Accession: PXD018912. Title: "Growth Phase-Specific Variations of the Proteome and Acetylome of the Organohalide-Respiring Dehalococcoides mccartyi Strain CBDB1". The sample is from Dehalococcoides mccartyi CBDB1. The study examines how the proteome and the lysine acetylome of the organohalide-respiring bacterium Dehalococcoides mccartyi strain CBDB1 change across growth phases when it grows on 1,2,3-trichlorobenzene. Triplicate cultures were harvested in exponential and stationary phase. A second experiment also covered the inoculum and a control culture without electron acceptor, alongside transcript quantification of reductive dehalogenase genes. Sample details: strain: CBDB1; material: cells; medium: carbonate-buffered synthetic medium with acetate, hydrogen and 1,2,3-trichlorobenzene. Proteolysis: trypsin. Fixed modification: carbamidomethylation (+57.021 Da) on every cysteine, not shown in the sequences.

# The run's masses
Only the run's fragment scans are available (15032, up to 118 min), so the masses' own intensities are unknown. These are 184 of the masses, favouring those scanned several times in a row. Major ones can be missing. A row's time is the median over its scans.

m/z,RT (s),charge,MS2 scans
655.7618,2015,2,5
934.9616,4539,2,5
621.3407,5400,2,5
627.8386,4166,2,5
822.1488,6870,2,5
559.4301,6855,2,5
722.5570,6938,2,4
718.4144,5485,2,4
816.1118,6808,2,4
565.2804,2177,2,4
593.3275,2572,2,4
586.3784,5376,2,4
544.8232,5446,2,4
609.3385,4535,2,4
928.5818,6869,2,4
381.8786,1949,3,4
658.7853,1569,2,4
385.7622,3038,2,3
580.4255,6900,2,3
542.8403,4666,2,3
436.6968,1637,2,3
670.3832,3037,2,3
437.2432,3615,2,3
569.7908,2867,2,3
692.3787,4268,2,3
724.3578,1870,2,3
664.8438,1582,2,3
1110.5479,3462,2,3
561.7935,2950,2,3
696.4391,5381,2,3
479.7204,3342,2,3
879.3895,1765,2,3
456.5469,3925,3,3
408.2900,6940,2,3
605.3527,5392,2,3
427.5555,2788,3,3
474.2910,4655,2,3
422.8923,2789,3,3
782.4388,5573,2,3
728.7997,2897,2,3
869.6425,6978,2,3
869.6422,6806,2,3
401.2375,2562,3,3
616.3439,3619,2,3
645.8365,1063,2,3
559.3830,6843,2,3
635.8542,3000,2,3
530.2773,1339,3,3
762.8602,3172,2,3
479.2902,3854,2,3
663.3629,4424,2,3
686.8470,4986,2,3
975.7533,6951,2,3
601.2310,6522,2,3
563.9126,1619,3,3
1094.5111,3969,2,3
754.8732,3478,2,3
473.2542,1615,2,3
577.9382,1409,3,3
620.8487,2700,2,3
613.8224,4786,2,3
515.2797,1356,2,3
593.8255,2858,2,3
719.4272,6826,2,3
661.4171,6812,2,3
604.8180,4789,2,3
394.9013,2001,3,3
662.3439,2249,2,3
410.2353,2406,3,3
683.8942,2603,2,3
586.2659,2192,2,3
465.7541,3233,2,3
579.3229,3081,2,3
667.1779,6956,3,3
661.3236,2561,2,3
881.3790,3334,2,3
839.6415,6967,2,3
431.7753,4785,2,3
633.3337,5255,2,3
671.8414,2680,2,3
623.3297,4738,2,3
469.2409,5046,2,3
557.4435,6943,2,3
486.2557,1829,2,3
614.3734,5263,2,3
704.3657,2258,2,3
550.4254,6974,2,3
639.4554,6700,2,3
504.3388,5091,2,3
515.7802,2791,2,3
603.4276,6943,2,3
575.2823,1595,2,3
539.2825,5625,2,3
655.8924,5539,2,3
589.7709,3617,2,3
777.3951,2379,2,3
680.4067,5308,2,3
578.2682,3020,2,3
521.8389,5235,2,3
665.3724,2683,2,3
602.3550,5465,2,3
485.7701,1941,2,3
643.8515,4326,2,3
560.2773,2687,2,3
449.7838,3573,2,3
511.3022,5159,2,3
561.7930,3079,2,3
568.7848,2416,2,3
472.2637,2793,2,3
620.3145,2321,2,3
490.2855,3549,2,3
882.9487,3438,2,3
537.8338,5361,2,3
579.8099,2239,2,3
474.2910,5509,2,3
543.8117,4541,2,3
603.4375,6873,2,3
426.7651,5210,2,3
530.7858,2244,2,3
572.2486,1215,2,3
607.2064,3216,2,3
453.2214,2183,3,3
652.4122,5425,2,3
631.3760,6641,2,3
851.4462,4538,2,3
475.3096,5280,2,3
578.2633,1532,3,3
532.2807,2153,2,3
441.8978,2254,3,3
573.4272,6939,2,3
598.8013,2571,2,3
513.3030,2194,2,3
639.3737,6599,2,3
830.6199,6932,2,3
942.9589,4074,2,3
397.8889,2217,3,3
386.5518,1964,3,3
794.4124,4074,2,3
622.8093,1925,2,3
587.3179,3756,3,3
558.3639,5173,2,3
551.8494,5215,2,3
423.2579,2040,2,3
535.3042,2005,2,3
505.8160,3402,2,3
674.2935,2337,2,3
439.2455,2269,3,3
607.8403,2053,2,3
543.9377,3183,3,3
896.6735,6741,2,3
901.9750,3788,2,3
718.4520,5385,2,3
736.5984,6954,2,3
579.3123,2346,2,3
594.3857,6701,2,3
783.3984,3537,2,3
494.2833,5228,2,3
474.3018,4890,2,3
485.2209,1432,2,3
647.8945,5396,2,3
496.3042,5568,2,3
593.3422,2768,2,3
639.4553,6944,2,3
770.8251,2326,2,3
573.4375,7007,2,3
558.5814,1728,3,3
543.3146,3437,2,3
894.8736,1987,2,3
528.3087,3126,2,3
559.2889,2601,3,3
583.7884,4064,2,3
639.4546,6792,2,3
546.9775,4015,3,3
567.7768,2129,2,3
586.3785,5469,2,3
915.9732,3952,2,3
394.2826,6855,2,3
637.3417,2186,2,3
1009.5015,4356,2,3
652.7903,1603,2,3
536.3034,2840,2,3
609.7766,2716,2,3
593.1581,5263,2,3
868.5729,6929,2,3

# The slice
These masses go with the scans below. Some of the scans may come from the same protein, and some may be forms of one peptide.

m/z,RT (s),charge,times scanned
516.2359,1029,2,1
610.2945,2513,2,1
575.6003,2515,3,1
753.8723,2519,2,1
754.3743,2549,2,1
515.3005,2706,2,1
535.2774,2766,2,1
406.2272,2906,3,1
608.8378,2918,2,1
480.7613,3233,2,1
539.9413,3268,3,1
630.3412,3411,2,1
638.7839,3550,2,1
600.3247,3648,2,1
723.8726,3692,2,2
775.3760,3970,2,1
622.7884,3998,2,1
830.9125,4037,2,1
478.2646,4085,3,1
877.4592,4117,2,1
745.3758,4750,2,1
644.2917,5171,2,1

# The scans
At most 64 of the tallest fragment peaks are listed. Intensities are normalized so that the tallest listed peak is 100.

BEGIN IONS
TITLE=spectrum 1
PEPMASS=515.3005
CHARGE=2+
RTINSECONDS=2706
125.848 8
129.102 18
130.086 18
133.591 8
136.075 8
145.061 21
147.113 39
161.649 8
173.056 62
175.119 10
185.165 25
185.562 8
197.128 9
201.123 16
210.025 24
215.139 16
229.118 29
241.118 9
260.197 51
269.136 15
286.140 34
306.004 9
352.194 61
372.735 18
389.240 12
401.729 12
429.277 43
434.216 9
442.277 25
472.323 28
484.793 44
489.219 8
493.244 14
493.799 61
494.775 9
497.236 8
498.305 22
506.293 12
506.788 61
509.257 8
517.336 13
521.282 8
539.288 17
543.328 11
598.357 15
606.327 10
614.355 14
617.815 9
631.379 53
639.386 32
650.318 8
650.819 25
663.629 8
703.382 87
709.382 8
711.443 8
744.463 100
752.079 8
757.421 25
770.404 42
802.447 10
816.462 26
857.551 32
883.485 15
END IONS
Fragment matches:
147.11 y1
260.20 y2
389.24 y3
517.34 y4
631.38 y5
744.46 y6
372.74 y6++
857.55 y7
429.28 y7++
173.06 b1
286.14 b2
770.40 b6
883.49 b7
129.10 y1-H2O
130.09 y1-NH3
614.36 y5-NH3
145.06 a1
506.29 precursor-H2O++
506.79 precursor-NH3++
Peptide call: [+43.0058]-EILNKEIK
How sure: high
Alternatives: none

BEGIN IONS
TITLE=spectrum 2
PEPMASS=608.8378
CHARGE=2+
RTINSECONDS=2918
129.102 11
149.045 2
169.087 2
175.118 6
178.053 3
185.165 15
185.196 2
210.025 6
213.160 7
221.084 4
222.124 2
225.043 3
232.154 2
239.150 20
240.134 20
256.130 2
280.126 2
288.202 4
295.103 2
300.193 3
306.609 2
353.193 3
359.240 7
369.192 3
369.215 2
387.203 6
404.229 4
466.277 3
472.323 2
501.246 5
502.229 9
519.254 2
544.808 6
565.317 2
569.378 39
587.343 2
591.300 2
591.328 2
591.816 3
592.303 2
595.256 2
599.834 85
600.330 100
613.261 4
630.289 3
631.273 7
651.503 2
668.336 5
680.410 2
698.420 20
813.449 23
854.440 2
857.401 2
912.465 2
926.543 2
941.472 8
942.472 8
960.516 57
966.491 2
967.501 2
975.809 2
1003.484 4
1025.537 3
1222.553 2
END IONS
Fragment matches:
175.12 y1
288.20 y2
359.24 y3
472.32 y4
569.38 y5
698.42 y6
813.45 y7
960.52 y8
544.81 y9++
404.23 b3
519.25 b4
680.41 y6-H2O
239.15 b2-H2O
240.13 b2-NH3
387.20 b3-NH3
501.25 b4-H2O
502.23 b4-NH3
630.29 b5-H2O
631.27 b5-NH3
1025.54 b9-NH3
599.83 precursor-H2O++
600.33 precursor-NH3++
Peptide call: QKFDEPIAIR
How sure: very high
Alternatives: none

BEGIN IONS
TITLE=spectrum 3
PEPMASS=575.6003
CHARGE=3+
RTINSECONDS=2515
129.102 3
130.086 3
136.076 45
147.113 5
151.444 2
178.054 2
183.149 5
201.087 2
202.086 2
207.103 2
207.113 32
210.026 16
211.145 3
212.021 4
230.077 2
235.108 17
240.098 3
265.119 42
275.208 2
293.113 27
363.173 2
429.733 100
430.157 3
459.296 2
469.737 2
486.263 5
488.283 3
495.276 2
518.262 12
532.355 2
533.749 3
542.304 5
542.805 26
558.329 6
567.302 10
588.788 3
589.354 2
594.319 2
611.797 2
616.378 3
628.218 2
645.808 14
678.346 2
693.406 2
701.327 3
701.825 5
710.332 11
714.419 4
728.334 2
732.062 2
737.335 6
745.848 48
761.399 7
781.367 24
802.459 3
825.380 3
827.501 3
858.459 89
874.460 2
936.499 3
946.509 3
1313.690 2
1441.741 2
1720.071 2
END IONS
Fragment matches:
147.11 y1
488.28 y4
616.38 y5
802.46 y6
946.51 y8
588.79 y10++
645.81 y11++
710.33 y12++
745.85 y13++
781.37 y14++
235.11 b2
129.10 y1-H2O
130.09 y1-NH3
701.33 y12-H2O++
737.34 y13-NH3++
207.11 a2
430.16 internal AEND
136.08 immonium Y
701.83 y12-H2O++ isotope
Peptide call: YAAENDDGSWKNNLK
How sure: very high
Alternatives: none

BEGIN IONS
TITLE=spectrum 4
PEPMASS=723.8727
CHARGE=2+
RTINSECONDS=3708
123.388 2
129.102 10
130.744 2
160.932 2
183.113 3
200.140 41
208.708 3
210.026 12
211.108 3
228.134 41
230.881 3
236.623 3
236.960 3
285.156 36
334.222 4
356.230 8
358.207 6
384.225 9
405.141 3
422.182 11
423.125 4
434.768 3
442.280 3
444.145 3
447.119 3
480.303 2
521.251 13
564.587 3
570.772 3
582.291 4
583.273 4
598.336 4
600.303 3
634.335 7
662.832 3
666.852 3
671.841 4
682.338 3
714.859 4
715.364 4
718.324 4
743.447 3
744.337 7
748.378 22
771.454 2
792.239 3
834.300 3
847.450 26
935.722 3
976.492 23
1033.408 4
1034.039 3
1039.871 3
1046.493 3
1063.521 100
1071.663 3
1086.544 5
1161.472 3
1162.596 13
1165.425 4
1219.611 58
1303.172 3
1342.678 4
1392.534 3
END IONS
Fragment matches:
422.18 y3
521.25 y4
634.34 y5
748.38 y6
847.45 y7
976.49 y8
1063.52 y9
1162.60 y10
1219.61 y11
666.85 y12++
228.13 b2
285.16 b3
384.23 b4
600.30 b6
1046.49 y9-NH3
211.11 b2-NH3
582.29 b6-H2O
583.27 b6-NH3
682.34 b7-NH3
200.14 a2
356.23 a4
715.36 precursor-NH3++
Peptide call: NLGVSEVNLVCSR
How sure: very high
Alternatives: none

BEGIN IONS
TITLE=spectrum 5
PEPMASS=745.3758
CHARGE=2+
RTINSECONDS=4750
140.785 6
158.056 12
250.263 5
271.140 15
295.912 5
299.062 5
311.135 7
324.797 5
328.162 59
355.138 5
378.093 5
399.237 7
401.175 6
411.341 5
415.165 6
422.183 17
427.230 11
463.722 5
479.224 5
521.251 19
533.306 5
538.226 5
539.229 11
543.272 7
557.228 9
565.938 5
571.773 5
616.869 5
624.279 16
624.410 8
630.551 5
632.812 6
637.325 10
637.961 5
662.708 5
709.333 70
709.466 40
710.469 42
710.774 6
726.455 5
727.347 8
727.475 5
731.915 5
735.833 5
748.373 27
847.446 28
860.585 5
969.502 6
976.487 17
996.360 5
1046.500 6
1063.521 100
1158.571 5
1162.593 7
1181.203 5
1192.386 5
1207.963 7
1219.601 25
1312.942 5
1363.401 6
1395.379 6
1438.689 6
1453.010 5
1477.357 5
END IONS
Relative to scan 4, this peptide measures about 43.01 Da heavier. Shared peaks include scan 4's y3, y4, y6, y7, y8, y9, y10 and y11. Moved by the same mass: scan 4's b2 to 271.14, b3 to 328.16, b4 to 427.23.
Fragment matches:
422.18 y3
521.25 y4
748.37 y6
847.45 y7
976.49 y8
1063.52 y9
1162.59 y10
1219.60 y11
158.06 b1
271.14 b2
328.16 b3
427.23 b4
969.50 b9
1046.50 y9-NH3
311.14 b3-NH3
399.24 a4
Peptide call: [+43.0058]-NLGVSEVNLVCSR
How sure: high
Alternatives: none

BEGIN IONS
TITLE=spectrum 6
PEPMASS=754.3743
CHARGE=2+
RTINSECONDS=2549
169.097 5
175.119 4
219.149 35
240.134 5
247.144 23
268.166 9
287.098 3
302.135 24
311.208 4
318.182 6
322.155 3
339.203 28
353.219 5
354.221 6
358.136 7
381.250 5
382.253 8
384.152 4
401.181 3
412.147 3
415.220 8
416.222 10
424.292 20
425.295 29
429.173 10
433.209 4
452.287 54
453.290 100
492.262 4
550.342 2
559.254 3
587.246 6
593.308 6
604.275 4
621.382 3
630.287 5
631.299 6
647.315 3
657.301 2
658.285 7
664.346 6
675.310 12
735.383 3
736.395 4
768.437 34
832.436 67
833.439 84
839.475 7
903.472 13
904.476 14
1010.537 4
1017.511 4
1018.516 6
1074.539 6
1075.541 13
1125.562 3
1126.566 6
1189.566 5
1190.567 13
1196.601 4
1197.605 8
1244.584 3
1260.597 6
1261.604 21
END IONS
Fragment matches:
175.12 y1
322.16 y2
492.26 y4
593.31 y5
664.35 y6
735.38 y7
832.44 y8
903.47 y9
1017.51 y10
1074.54 y11
1189.57 y12
1260.60 y13
247.14 b2
318.18 b3
433.21 b4
604.28 b6
675.31 b7
647.32 y6-NH3
768.44 y8-CH4SO
839.48 y9-CH4SO
1010.54 y11-CH4SO
1125.56 y12-CH4SO
1196.60 y13-CH4SO
587.25 b6-NH3
657.30 b7-H2O
658.29 b7-NH3
219.15 a2
240.13 internal APA
287.10 internal DGN
358.14 internal ADGN
833.44 y8 isotope
904.48 y9 isotope
1018.52 y10 isotope
1075.54 y11 isotope
1126.57 y12-CH4SO isotope
1190.57 y12 isotope
1197.61 y13-CH4SO isotope
1261.60 y13 isotope
Peptide call: FVADGNAPAATAVM[+15.9949]R isolated at M+1
How sure: very high
Alternatives: none

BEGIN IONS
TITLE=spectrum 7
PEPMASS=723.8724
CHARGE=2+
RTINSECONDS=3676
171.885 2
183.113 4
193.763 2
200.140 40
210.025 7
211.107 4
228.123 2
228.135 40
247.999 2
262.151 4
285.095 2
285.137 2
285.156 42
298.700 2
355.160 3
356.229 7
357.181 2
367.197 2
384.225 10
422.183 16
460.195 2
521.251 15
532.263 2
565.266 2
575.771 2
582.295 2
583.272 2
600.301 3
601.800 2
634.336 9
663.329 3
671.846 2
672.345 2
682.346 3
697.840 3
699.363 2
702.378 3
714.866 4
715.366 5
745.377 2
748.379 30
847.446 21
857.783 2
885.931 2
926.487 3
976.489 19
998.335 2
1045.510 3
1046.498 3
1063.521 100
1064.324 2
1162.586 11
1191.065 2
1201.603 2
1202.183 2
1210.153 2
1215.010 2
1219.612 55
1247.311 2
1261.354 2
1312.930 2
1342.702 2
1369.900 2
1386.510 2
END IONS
The same precursor as scan 4. The peaks in common include scan 4's y4, y5, y6, y7, y8, y9, y10 and y11.
Fragment matches:
262.15 y2
422.18 y3
521.25 y4
634.34 y5
748.38 y6
847.45 y7
976.49 y8
1063.52 y9
532.26 y9++
1162.59 y10
1219.61 y11
228.14 b2
285.16 b3
384.23 b4
600.30 b6
699.36 b7
926.49 b9
1045.51 y9-H2O
1046.50 y9-NH3
1201.60 y11-H2O
601.80 y11-NH3++
211.11 b2-NH3
367.20 b4-NH3
582.30 b6-H2O
583.27 b6-NH3
682.35 b7-NH3
200.14 a2
356.23 a4
714.87 precursor-H2O++
715.37 precursor-NH3++
Peptide call: NLGVSEVNLVCSR
How sure: very high
Alternatives: none

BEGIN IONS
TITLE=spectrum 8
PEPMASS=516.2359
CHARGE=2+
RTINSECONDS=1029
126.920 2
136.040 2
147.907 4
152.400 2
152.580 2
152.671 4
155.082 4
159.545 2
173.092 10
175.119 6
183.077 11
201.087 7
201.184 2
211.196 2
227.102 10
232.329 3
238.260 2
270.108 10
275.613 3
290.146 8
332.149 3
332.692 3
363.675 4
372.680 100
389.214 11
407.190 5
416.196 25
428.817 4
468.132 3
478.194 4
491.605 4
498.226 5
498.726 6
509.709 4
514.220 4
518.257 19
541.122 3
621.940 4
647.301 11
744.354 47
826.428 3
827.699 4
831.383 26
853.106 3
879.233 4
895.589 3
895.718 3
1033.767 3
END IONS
Fragment matches:
175.12 y1
290.15 y2
389.21 y3
518.26 y4
647.30 y5
744.35 y6
372.68 y6++
831.38 y7
416.20 y7++
201.09 b2
363.68 y6-H2O++
407.19 y7-H2O++
183.08 b2-H2O
270.11 b3-H2O
173.09 a2
227.10 internal PE
Peptide call: EASPEEVDR
How sure: very high
Alternatives: none

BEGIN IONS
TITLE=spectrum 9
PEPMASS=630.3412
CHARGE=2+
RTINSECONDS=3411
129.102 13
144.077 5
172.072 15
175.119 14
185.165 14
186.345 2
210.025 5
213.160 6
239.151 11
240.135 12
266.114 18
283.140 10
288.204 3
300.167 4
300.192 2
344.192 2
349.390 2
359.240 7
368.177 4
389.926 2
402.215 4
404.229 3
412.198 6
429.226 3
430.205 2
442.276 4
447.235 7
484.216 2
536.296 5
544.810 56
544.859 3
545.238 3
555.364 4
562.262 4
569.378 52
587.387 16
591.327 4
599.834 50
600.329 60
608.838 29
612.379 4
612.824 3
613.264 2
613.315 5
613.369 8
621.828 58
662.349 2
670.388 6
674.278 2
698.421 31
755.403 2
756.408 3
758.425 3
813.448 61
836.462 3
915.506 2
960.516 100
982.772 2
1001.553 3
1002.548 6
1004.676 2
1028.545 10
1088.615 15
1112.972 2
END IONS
Compared with scan 2, the neutral mass is about 43.01 Da heavier. The peaks in common include scan 2's y1, y2, y3, y5, y6, y7, y8 and y9++. Shifted by that mass: that scan's b3 to 447.24, b4 to 562.26.
Fragment matches:
175.12 y1
288.20 y2
359.24 y3
569.38 y5
698.42 y6
813.45 y7
960.52 y8
1088.62 y9
544.81 y9++
172.07 b1
300.17 b2
447.24 b3
562.26 b4
536.30 y9-NH3++
283.14 b2-NH3
429.23 b3-H2O
430.21 b3-NH3
545.24 b4-NH3
674.28 b5-NH3
144.08 a1
621.83 precursor-NH3++
Peptide call: [+43.0058]-QKFDEPIAIR
How sure: moderate
Alternatives: none

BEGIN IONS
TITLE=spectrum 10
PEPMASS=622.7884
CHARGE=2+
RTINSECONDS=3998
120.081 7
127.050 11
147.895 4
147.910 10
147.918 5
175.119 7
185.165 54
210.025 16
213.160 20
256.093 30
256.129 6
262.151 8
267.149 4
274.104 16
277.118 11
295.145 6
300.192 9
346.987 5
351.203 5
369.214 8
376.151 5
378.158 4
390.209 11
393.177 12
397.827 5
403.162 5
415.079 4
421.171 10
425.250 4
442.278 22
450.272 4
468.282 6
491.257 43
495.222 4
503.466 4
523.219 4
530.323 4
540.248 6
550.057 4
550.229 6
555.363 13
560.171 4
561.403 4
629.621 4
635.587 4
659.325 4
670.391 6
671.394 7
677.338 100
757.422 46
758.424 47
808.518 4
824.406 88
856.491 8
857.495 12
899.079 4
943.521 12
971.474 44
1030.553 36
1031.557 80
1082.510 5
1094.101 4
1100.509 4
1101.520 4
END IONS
Fragment matches:
175.12 y1
262.15 y2
390.21 y3
491.26 y4
677.34 y5
824.41 y6
971.47 y7
1100.51 y8
274.10 b3
421.17 b4
659.33 y5-H2O
1082.51 y8-H2O
127.05 b2-H2O
256.09 b3-H2O
403.16 b4-H2O
550.23 b5-H2O
393.18 a4
267.15 internal FF-CO
277.12 internal EF
295.15 internal FF
120.08 immonium F
1101.52 y8 isotope
Peptide call: GSEFFWTQSR
How sure: very high
Alternatives: none

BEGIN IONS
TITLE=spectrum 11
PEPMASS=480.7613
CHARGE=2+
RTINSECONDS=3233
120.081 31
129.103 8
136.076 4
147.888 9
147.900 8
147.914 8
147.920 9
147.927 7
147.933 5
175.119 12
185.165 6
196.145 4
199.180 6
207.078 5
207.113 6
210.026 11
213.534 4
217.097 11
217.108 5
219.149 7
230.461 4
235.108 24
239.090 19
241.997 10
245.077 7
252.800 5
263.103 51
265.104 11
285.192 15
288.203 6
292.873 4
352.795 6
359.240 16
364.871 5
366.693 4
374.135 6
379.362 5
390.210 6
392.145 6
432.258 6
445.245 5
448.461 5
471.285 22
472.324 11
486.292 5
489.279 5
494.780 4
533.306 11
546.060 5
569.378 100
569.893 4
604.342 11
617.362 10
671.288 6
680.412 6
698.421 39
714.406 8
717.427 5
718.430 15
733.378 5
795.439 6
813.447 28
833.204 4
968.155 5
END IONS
Against scan 2, this peptide measures about 256.15 Da lighter. Shared peaks include that scan's y1, y2, y3, y4, y5, y6 and y7. Moved by the same mass: that scan's b4 to 263.10 (b2 here).
Fragment matches:
175.12 y1
288.20 y2
359.24 y3
472.32 y4
569.38 y5
285.19 y5++
698.42 y6
813.45 y7
263.10 b2
392.15 b3
680.41 y6-H2O
795.44 y7-H2O
374.14 b3-H2O
235.11 a2
245.08 internal DE
120.08 immonium F
Peptide call: FDEPIAIR
How sure: very high
Alternatives: none
Likely interfering peptide: QLLATLSGR/2 at m/z 479.79, with y4 432.26, y5 533.31, y6 604.34, y7 717.43

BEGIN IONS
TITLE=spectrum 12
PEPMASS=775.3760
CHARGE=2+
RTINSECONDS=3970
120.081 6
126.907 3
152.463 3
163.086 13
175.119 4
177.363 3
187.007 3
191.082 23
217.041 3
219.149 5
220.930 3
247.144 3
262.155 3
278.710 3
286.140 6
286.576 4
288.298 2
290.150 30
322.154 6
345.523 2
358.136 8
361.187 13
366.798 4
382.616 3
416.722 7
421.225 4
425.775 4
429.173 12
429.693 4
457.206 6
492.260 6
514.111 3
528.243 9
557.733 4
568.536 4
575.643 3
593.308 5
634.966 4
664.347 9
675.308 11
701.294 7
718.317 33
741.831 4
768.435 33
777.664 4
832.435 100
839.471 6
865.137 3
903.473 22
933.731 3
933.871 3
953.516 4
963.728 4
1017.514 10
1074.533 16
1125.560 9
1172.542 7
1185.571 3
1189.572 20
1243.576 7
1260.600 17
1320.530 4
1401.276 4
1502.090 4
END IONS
Fragment matches:
175.12 y1
322.15 y2
421.23 y3
492.26 y4
593.31 y5
664.35 y6
832.44 y8
416.72 y8++
903.47 y9
1017.51 y10
1074.53 y11
1189.57 y12
1260.60 y13
191.08 b1
290.15 b2
361.19 b3
718.32 b7
768.44 y8-CH4SO
839.47 y9-CH4SO
953.52 y10-CH4SO
1125.56 y12-CH4SO
1172.54 y12-NH3
1243.58 y13-NH3
701.29 b7-NH3
163.09 a1
262.16 a2
286.14 internal VAD
358.14 internal ADGN
120.08 immonium F
Peptide call: [+43.0058]-FVADGNAPAATAVM[+15.9949]R
How sure: high
Alternatives: none

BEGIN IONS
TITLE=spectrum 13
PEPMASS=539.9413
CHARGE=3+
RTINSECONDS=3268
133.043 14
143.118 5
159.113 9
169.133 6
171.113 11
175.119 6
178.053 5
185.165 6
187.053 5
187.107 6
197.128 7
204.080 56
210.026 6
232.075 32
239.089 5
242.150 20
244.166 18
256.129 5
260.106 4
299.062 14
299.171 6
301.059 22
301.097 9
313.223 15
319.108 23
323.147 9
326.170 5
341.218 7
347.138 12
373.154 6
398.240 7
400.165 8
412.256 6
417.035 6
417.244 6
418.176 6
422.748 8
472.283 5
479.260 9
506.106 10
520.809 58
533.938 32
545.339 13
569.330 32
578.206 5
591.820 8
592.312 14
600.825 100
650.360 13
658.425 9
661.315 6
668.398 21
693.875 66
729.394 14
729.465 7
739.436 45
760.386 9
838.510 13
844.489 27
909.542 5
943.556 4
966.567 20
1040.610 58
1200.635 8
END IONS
Fragment matches:
175.12 y1
417.24 y3
545.34 y4
658.43 y5
729.47 y6
844.49 y7
422.75 y7++
943.56 y8
472.28 y8++
1040.61 y9
520.81 y9++
1200.64 y10
600.83 y10++
650.36 y11++
693.88 y12++
729.39 y13++
232.08 b2
319.11 b3
418.18 b4
578.21 b5
591.82 y10-H2O++
592.31 y10-NH3++
301.10 b3-H2O
400.17 b4-H2O
133.04 a1
204.08 a2
533.94 precursor-H2O+++
159.11 internal SV-CO
169.13 internal PV-CO
187.11 internal SV
197.13 internal PV
260.11 internal VC
313.22 internal AIK
347.14 internal SVC
Peptide call: CASVCPVDAIKLER
How sure: very high
Alternatives: none
Likely interfering peptide: IGAVAVPLDPK/2 at m/z 540.33, with b2 171.11, b3 242.15, y2 244.17, b4 341.22, b5 412.26, y5 569.33, y6 668.40, y7 739.44, y9 909.54, y10 966.57

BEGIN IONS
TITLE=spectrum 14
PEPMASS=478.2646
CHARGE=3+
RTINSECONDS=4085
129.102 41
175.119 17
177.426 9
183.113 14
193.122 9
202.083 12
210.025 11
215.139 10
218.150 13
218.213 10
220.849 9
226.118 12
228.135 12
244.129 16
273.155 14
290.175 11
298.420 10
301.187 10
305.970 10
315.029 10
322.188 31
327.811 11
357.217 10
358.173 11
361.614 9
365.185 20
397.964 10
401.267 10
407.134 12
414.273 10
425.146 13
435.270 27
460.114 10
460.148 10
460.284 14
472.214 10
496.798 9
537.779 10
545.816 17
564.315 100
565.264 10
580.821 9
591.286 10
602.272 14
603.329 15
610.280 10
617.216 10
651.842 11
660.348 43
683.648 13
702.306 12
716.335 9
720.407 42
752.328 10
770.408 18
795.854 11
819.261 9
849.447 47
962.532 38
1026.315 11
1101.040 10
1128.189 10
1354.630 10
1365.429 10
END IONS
Fragment matches:
175.12 y1
322.19 y2
435.27 y3
564.32 y4
720.41 y6
849.45 y7
962.53 y8
545.82 y9++
603.33 y10++
660.35 y11++
228.14 b2
770.41 b7
651.84 y11-NH3++
244.13 internal DK
358.17 internal NDK
Peptide call: LNDKIEGVELFR
How sure: very high
Alternatives: none

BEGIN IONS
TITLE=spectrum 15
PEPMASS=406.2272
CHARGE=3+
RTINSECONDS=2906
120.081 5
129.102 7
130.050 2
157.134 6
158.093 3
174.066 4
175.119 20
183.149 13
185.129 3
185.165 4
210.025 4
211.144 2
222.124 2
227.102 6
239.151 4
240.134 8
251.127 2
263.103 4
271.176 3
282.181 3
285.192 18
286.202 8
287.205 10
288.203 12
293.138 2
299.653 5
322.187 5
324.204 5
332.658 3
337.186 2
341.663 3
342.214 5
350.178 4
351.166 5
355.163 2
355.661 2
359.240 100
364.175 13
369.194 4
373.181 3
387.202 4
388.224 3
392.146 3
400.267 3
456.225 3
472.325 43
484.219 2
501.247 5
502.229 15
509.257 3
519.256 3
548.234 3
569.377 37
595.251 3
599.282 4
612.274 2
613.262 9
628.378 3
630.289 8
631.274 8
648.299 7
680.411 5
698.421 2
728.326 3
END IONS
Same neutral mass as scan 2, in a different charge state and at about the same time. Shared peaks include scan 2's b4, y1, y2, y3, y4, y5 and y6.
Fragment matches:
175.12 y1
288.20 y2
359.24 y3
472.33 y4
569.38 y5
285.19 y5++
698.42 y6
519.26 b4
648.30 b5
373.18 b6++
158.09 y1-NH3
271.18 y2-NH3
342.21 y3-NH3
680.41 y6-H2O
239.15 b2-H2O
240.13 b2-NH3
120.08 b2-H2O++
387.20 b3-NH3
501.25 b4-H2O
502.23 b4-NH3
251.13 b4-H2O++
630.29 b5-H2O
631.27 b5-NH3
728.33 b6-NH3
364.18 b6-H2O++
157.13 internal IA-CO
183.15 internal PI-CO
185.13 internal IA
211.14 internal PI
227.10 internal EP
263.10 internal FD
282.18 internal PIA
392.15 internal FDE
Peptide call: QKFDEPIAIR
How sure: very high
Alternatives: none

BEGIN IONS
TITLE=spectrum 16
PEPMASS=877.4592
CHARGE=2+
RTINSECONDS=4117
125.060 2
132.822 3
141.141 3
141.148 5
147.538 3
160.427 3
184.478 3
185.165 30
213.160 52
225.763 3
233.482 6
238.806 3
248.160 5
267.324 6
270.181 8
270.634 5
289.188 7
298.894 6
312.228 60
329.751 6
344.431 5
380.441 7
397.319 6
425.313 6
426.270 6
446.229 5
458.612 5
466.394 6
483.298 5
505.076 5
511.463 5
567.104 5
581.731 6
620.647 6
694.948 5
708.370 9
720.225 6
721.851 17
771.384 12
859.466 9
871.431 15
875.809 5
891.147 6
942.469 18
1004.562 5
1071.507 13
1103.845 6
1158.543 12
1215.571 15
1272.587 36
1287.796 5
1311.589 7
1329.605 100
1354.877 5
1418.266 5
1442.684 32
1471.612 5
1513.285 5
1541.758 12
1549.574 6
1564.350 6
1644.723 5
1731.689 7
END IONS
Fragment matches:
289.19 y3
708.37 y7
871.43 y8
942.47 y9
1071.51 y10
1158.54 y11
1215.57 y12
1272.59 y13
1329.61 y14
1442.68 y15
721.85 y15++
1541.76 y16
771.38 y16++
213.16 b2
312.23 b3
425.31 b4
1311.59 y14-H2O
185.17 a2
397.32 a4
270.18 internal VIG
Peptide call: VIVIGGGSEAYNSAFAAK
How sure: very high
Alternatives: none

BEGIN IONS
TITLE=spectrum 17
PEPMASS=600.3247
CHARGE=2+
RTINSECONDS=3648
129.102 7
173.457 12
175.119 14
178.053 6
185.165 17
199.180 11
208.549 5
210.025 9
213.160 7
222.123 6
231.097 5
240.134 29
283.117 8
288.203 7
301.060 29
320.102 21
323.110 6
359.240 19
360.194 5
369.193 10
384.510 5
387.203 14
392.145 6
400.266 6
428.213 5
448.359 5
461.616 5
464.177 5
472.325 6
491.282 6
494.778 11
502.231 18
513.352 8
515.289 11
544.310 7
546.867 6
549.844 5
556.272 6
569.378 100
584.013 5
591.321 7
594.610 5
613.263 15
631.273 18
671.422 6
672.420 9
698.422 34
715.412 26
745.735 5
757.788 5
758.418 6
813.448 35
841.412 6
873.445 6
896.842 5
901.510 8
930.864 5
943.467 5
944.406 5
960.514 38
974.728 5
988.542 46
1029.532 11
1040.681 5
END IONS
Relative to scan 15, this peptide measures about 17.02 Da lighter. Recurring here: that scan's y1, y2, y3, y4, y5 and y6. Shifted by that mass: that scan's b4 to 502.23, b5 to 631.27.
Fragment matches:
175.12 y1
288.20 y2
359.24 y3
472.33 y4
569.38 y5
698.42 y6
813.45 y7
960.51 y8
240.13 b2
387.20 b3
502.23 b4
631.27 b5
841.41 b7
222.12 b2-H2O
369.19 b3-H2O
613.26 b5-H2O
591.32 precursor-H2O++
392.15 internal FDE
Peptide call: [-17.0265]-QKFDEPIAIR
How sure: very high
Alternatives: none

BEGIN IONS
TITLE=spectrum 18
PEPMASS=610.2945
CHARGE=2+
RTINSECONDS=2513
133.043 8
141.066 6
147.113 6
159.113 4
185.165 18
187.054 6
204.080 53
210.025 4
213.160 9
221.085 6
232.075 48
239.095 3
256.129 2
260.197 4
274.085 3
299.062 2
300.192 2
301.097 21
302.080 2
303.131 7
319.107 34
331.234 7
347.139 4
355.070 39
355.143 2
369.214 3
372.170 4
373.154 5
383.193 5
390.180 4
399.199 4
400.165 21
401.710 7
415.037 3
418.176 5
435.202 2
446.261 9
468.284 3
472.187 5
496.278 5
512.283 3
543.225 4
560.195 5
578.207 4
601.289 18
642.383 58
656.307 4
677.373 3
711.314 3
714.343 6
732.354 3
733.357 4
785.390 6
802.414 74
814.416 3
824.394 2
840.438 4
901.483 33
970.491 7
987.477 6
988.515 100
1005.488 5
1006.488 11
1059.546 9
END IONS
Compared with scan 13, the neutral mass is about 398.23 Da lighter. Recurring here: scan 13's b2, b3, b4 and b5. Moved by the same mass: scan 13's y4 to 147.11 (y1 here), y5 to 260.20 (y2 here), y6 to 331.23 (y3 here), y7 to 446.26 (y4 here), y9 to 642.38 (y6 here).
Fragment matches:
147.11 y1
260.20 y2
331.23 y3
446.26 y4
642.38 y6
802.41 y7
401.71 y7++
901.48 y8
988.52 y9
1059.55 y10
232.08 b2
319.11 b3
418.18 b4
578.21 b5
785.39 y7-NH3
301.10 b3-H2O
400.17 b4-H2O
560.20 b5-H2O
133.04 a1
204.08 a2
390.18 a4
601.29 precursor-H2O++
347.14 internal SVC
383.19 internal PVDA
472.19 internal CPVD
496.28 internal PVDAI
Peptide call: CASVCPVDAIK
How sure: very high
Alternatives: none

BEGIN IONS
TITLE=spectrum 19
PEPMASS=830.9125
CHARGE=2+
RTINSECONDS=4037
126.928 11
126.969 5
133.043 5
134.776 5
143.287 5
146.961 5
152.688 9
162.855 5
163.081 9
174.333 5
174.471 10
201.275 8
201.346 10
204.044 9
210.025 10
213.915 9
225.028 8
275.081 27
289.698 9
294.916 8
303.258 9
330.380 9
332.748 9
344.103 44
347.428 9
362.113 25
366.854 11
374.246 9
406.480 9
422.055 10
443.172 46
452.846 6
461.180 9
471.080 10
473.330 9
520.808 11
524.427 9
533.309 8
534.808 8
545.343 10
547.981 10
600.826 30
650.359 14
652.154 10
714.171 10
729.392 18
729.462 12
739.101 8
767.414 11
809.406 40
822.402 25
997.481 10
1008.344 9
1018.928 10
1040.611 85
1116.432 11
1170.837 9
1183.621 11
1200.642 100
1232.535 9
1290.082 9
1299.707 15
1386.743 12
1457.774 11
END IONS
Compared with scan 13, this peptide measures about 43.01 Da heavier. The peaks in common include that scan's y4, y6, y9, y9++, y10, y10++, y11++ and y13++. Moved by the same mass: that scan's b2 to 275.08, b3 to 362.11, b4 to 461.18.
Fragment matches:
545.34 y4
729.46 y6
1040.61 y9
520.81 y9++
1200.64 y10
600.83 y10++
1299.71 y11
650.36 y11++
1386.74 y12
1457.77 y13
729.39 y13++
204.04 b1
275.08 b2
362.11 b3
461.18 b4
1183.62 y10-NH3
344.10 b3-H2O
443.17 b4-H2O
822.40 precursor-NH3++
133.04 immonium C(cam)
Peptide call: [+43.0058]-CASVCPVDAIKLER
How sure: high
Alternatives: none

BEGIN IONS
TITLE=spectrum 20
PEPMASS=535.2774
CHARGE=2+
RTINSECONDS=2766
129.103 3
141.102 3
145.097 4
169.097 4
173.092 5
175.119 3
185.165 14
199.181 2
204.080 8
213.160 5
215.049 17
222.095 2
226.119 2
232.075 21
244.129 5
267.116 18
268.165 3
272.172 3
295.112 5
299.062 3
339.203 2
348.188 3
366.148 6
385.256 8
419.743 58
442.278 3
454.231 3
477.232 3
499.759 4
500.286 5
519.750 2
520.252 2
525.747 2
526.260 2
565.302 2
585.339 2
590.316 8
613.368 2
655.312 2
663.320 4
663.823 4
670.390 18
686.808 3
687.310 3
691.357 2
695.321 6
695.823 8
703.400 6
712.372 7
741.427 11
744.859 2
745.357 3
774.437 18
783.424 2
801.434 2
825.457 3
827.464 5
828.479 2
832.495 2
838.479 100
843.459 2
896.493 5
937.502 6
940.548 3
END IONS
Fragment matches:
175.12 y1
272.17 y2
385.26 y3
500.29 y4
613.37 y5
670.39 y6
741.43 y7
838.48 y8
419.74 y8++
499.76 y9++
232.08 b2
204.08 a2
141.10 internal PA-CO
169.10 internal PA
226.12 internal PAG
339.20 internal PAGL
454.23 internal PAGLD
Peptide call: ACPAGLDIPR
How sure: very high
Alternatives: none

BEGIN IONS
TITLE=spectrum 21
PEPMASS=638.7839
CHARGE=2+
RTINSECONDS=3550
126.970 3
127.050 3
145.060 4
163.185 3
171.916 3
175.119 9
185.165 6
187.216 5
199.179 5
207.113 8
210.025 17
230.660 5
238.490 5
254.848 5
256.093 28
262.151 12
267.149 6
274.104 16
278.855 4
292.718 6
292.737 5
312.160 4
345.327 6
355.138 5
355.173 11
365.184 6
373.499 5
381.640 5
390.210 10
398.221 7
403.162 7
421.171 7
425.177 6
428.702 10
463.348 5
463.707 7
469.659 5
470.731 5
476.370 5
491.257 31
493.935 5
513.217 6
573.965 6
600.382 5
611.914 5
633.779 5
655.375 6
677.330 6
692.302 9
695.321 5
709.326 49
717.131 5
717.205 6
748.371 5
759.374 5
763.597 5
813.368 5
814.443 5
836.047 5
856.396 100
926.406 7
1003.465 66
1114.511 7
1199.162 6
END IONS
Relative to scan 10, the neutral mass is about 31.99 Da heavier. Shared peaks include that scan's b3, b4, y1, y2, y3 and y4. Moved by the same mass: that scan's y5 to 709.33, y6 to 856.40, y7 to 1003.47.
Fragment matches:
175.12 y1
262.15 y2
390.21 y3
491.26 y4
709.33 y5
856.40 y6
428.70 y6++
1003.47 y7
145.06 b2
274.10 b3
421.17 b4
692.30 y5-NH3
127.05 b2-H2O
256.09 b3-H2O
403.16 b4-H2O
513.22 internal FFW[+31.9898]
Peptide call: GSEFFW[+31.9898]TQSR
How sure: high
Alternatives: none

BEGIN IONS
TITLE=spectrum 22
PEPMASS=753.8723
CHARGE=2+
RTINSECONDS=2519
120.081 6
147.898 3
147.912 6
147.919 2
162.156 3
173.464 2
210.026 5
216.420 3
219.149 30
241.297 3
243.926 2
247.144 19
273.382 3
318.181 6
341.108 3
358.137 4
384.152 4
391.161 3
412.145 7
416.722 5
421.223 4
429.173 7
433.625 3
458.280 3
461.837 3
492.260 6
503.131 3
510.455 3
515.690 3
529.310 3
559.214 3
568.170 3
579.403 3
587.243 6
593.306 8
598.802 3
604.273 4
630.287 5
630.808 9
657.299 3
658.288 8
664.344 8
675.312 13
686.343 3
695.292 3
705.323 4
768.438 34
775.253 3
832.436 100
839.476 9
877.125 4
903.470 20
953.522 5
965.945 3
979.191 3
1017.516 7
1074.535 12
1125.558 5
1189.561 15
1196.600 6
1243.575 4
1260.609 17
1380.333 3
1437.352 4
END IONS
Relative to scan 12, this peptide measures about 43.01 Da lighter. The peaks in common include scan 12's y6, y8, y8++, y9, y10, y11, y12 and y13. Shifted by that mass: that scan's b2 to 247.14, b3 to 318.18, b7 to 675.31.
Fragment matches:
421.22 y3
492.26 y4
593.31 y5
664.34 y6
832.44 y8
416.72 y8++
903.47 y9
1017.52 y10
1074.54 y11
1189.56 y12
1260.61 y13
630.81 y13++
247.14 b2
318.18 b3
604.27 b6
675.31 b7
529.31 y5-CH4SO
768.44 y8-CH4SO
839.48 y9-CH4SO
953.52 y10-CH4SO
1125.56 y12-CH4SO
1196.60 y13-CH4SO
1243.58 y13-NH3
598.80 y13-CH4SO++
587.24 b6-NH3
657.30 b7-H2O
658.29 b7-NH3
219.15 a2
358.14 internal ADGN
120.08 immonium F
Peptide call: FVADGNAPAATAVM[+15.9949]R
How sure: very high
Alternatives: none

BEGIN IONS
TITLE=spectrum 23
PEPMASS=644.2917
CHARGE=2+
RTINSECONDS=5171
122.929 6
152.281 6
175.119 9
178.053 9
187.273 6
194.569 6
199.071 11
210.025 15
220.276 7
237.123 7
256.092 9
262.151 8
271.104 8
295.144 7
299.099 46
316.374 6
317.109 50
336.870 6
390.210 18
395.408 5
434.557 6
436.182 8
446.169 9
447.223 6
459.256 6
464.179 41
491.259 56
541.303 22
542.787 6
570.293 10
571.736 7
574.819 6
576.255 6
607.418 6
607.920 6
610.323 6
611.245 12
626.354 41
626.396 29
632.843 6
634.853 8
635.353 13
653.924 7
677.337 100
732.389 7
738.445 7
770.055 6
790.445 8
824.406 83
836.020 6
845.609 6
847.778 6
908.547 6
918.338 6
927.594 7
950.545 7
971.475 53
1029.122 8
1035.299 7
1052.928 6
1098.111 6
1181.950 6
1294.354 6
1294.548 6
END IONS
Relative to scan 10, this peptide measures about 43.01 Da heavier. Shared peaks include that scan's y1, y2, y3, y4, y5, y6 and y7. Shifted by that mass: that scan's b3 to 317.11, b4 to 464.18.
Fragment matches:
175.12 y1
262.15 y2
390.21 y3
491.26 y4
677.34 y5
824.41 y6
971.48 y7
317.11 b3
464.18 b4
611.25 b5
299.10 b3-H2O
446.17 b4-H2O
436.18 a4
295.14 internal FF
Peptide call: [+43.0058]-GSEFFWTQSR
How sure: high
Alternatives: none

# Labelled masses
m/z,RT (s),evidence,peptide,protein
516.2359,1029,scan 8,EASPEEVDR,cbdbA143
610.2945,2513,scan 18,CASVCPVDAIK,cbdbA143
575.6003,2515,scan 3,YAAENDDGSWKNNLK,cbdbA143
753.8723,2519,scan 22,FVADGNAPAATAVM[+15.9949]R,cbdbA143
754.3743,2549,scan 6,FVADGNAPAATAVM[+15.9949]R isolated at M+1,cbdbA143
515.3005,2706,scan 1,[+43.0058]-EILNKEIK,cbdbA143
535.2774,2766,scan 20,ACPAGLDIPR,cbdbA143
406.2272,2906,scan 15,QKFDEPIAIR,cbdbA143
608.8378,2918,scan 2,QKFDEPIAIR,cbdbA143
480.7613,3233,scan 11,FDEPIAIR,cbdbA143
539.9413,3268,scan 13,CASVCPVDAIKLER,cbdbA143
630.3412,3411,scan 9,[+43.0058]-QKFDEPIAIR (uncertain),"cbdbA143, if the peptide is right"
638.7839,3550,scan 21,GSEFFW[+31.9898]TQSR,cbdbA143
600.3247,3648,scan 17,[-17.0265]-QKFDEPIAIR,cbdbA143
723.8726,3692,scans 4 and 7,NLGVSEVNLVCSR,cbdbA143
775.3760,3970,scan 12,[+43.0058]-FVADGNAPAATAVM[+15.9949]R,cbdbA143
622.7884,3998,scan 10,GSEFFWTQSR,cbdbA143
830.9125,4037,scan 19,[+43.0058]-CASVCPVDAIKLER,cbdbA143
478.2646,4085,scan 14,LNDKIEGVELFR,cbdbA143
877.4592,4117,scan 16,VIVIGGGSEAYNSAFAAK,cbdbA143
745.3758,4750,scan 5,[+43.0058]-NLGVSEVNLVCSR,cbdbA143
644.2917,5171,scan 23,[+43.0058]-GSEFFWTQSR,cbdbA143

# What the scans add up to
- Scans 1, 2, 3, 4, 5, 6, 7, 8, 10, 11, 12, 13, 14, 15, 16, 17, 18, 19, 20, 21, 22 and 23: 13 peptides of Pyridine nucleotide-disulphide oxidoreductase family protein (cbdbA143, A0A916KLI9). These scans cover residues 31-40, 47-60, 76-85, 89-103, 127-136, 141-155, 212-219, 295-325, 331-339 and 359-370 of its 600 residues. Scan 9 may belong here too.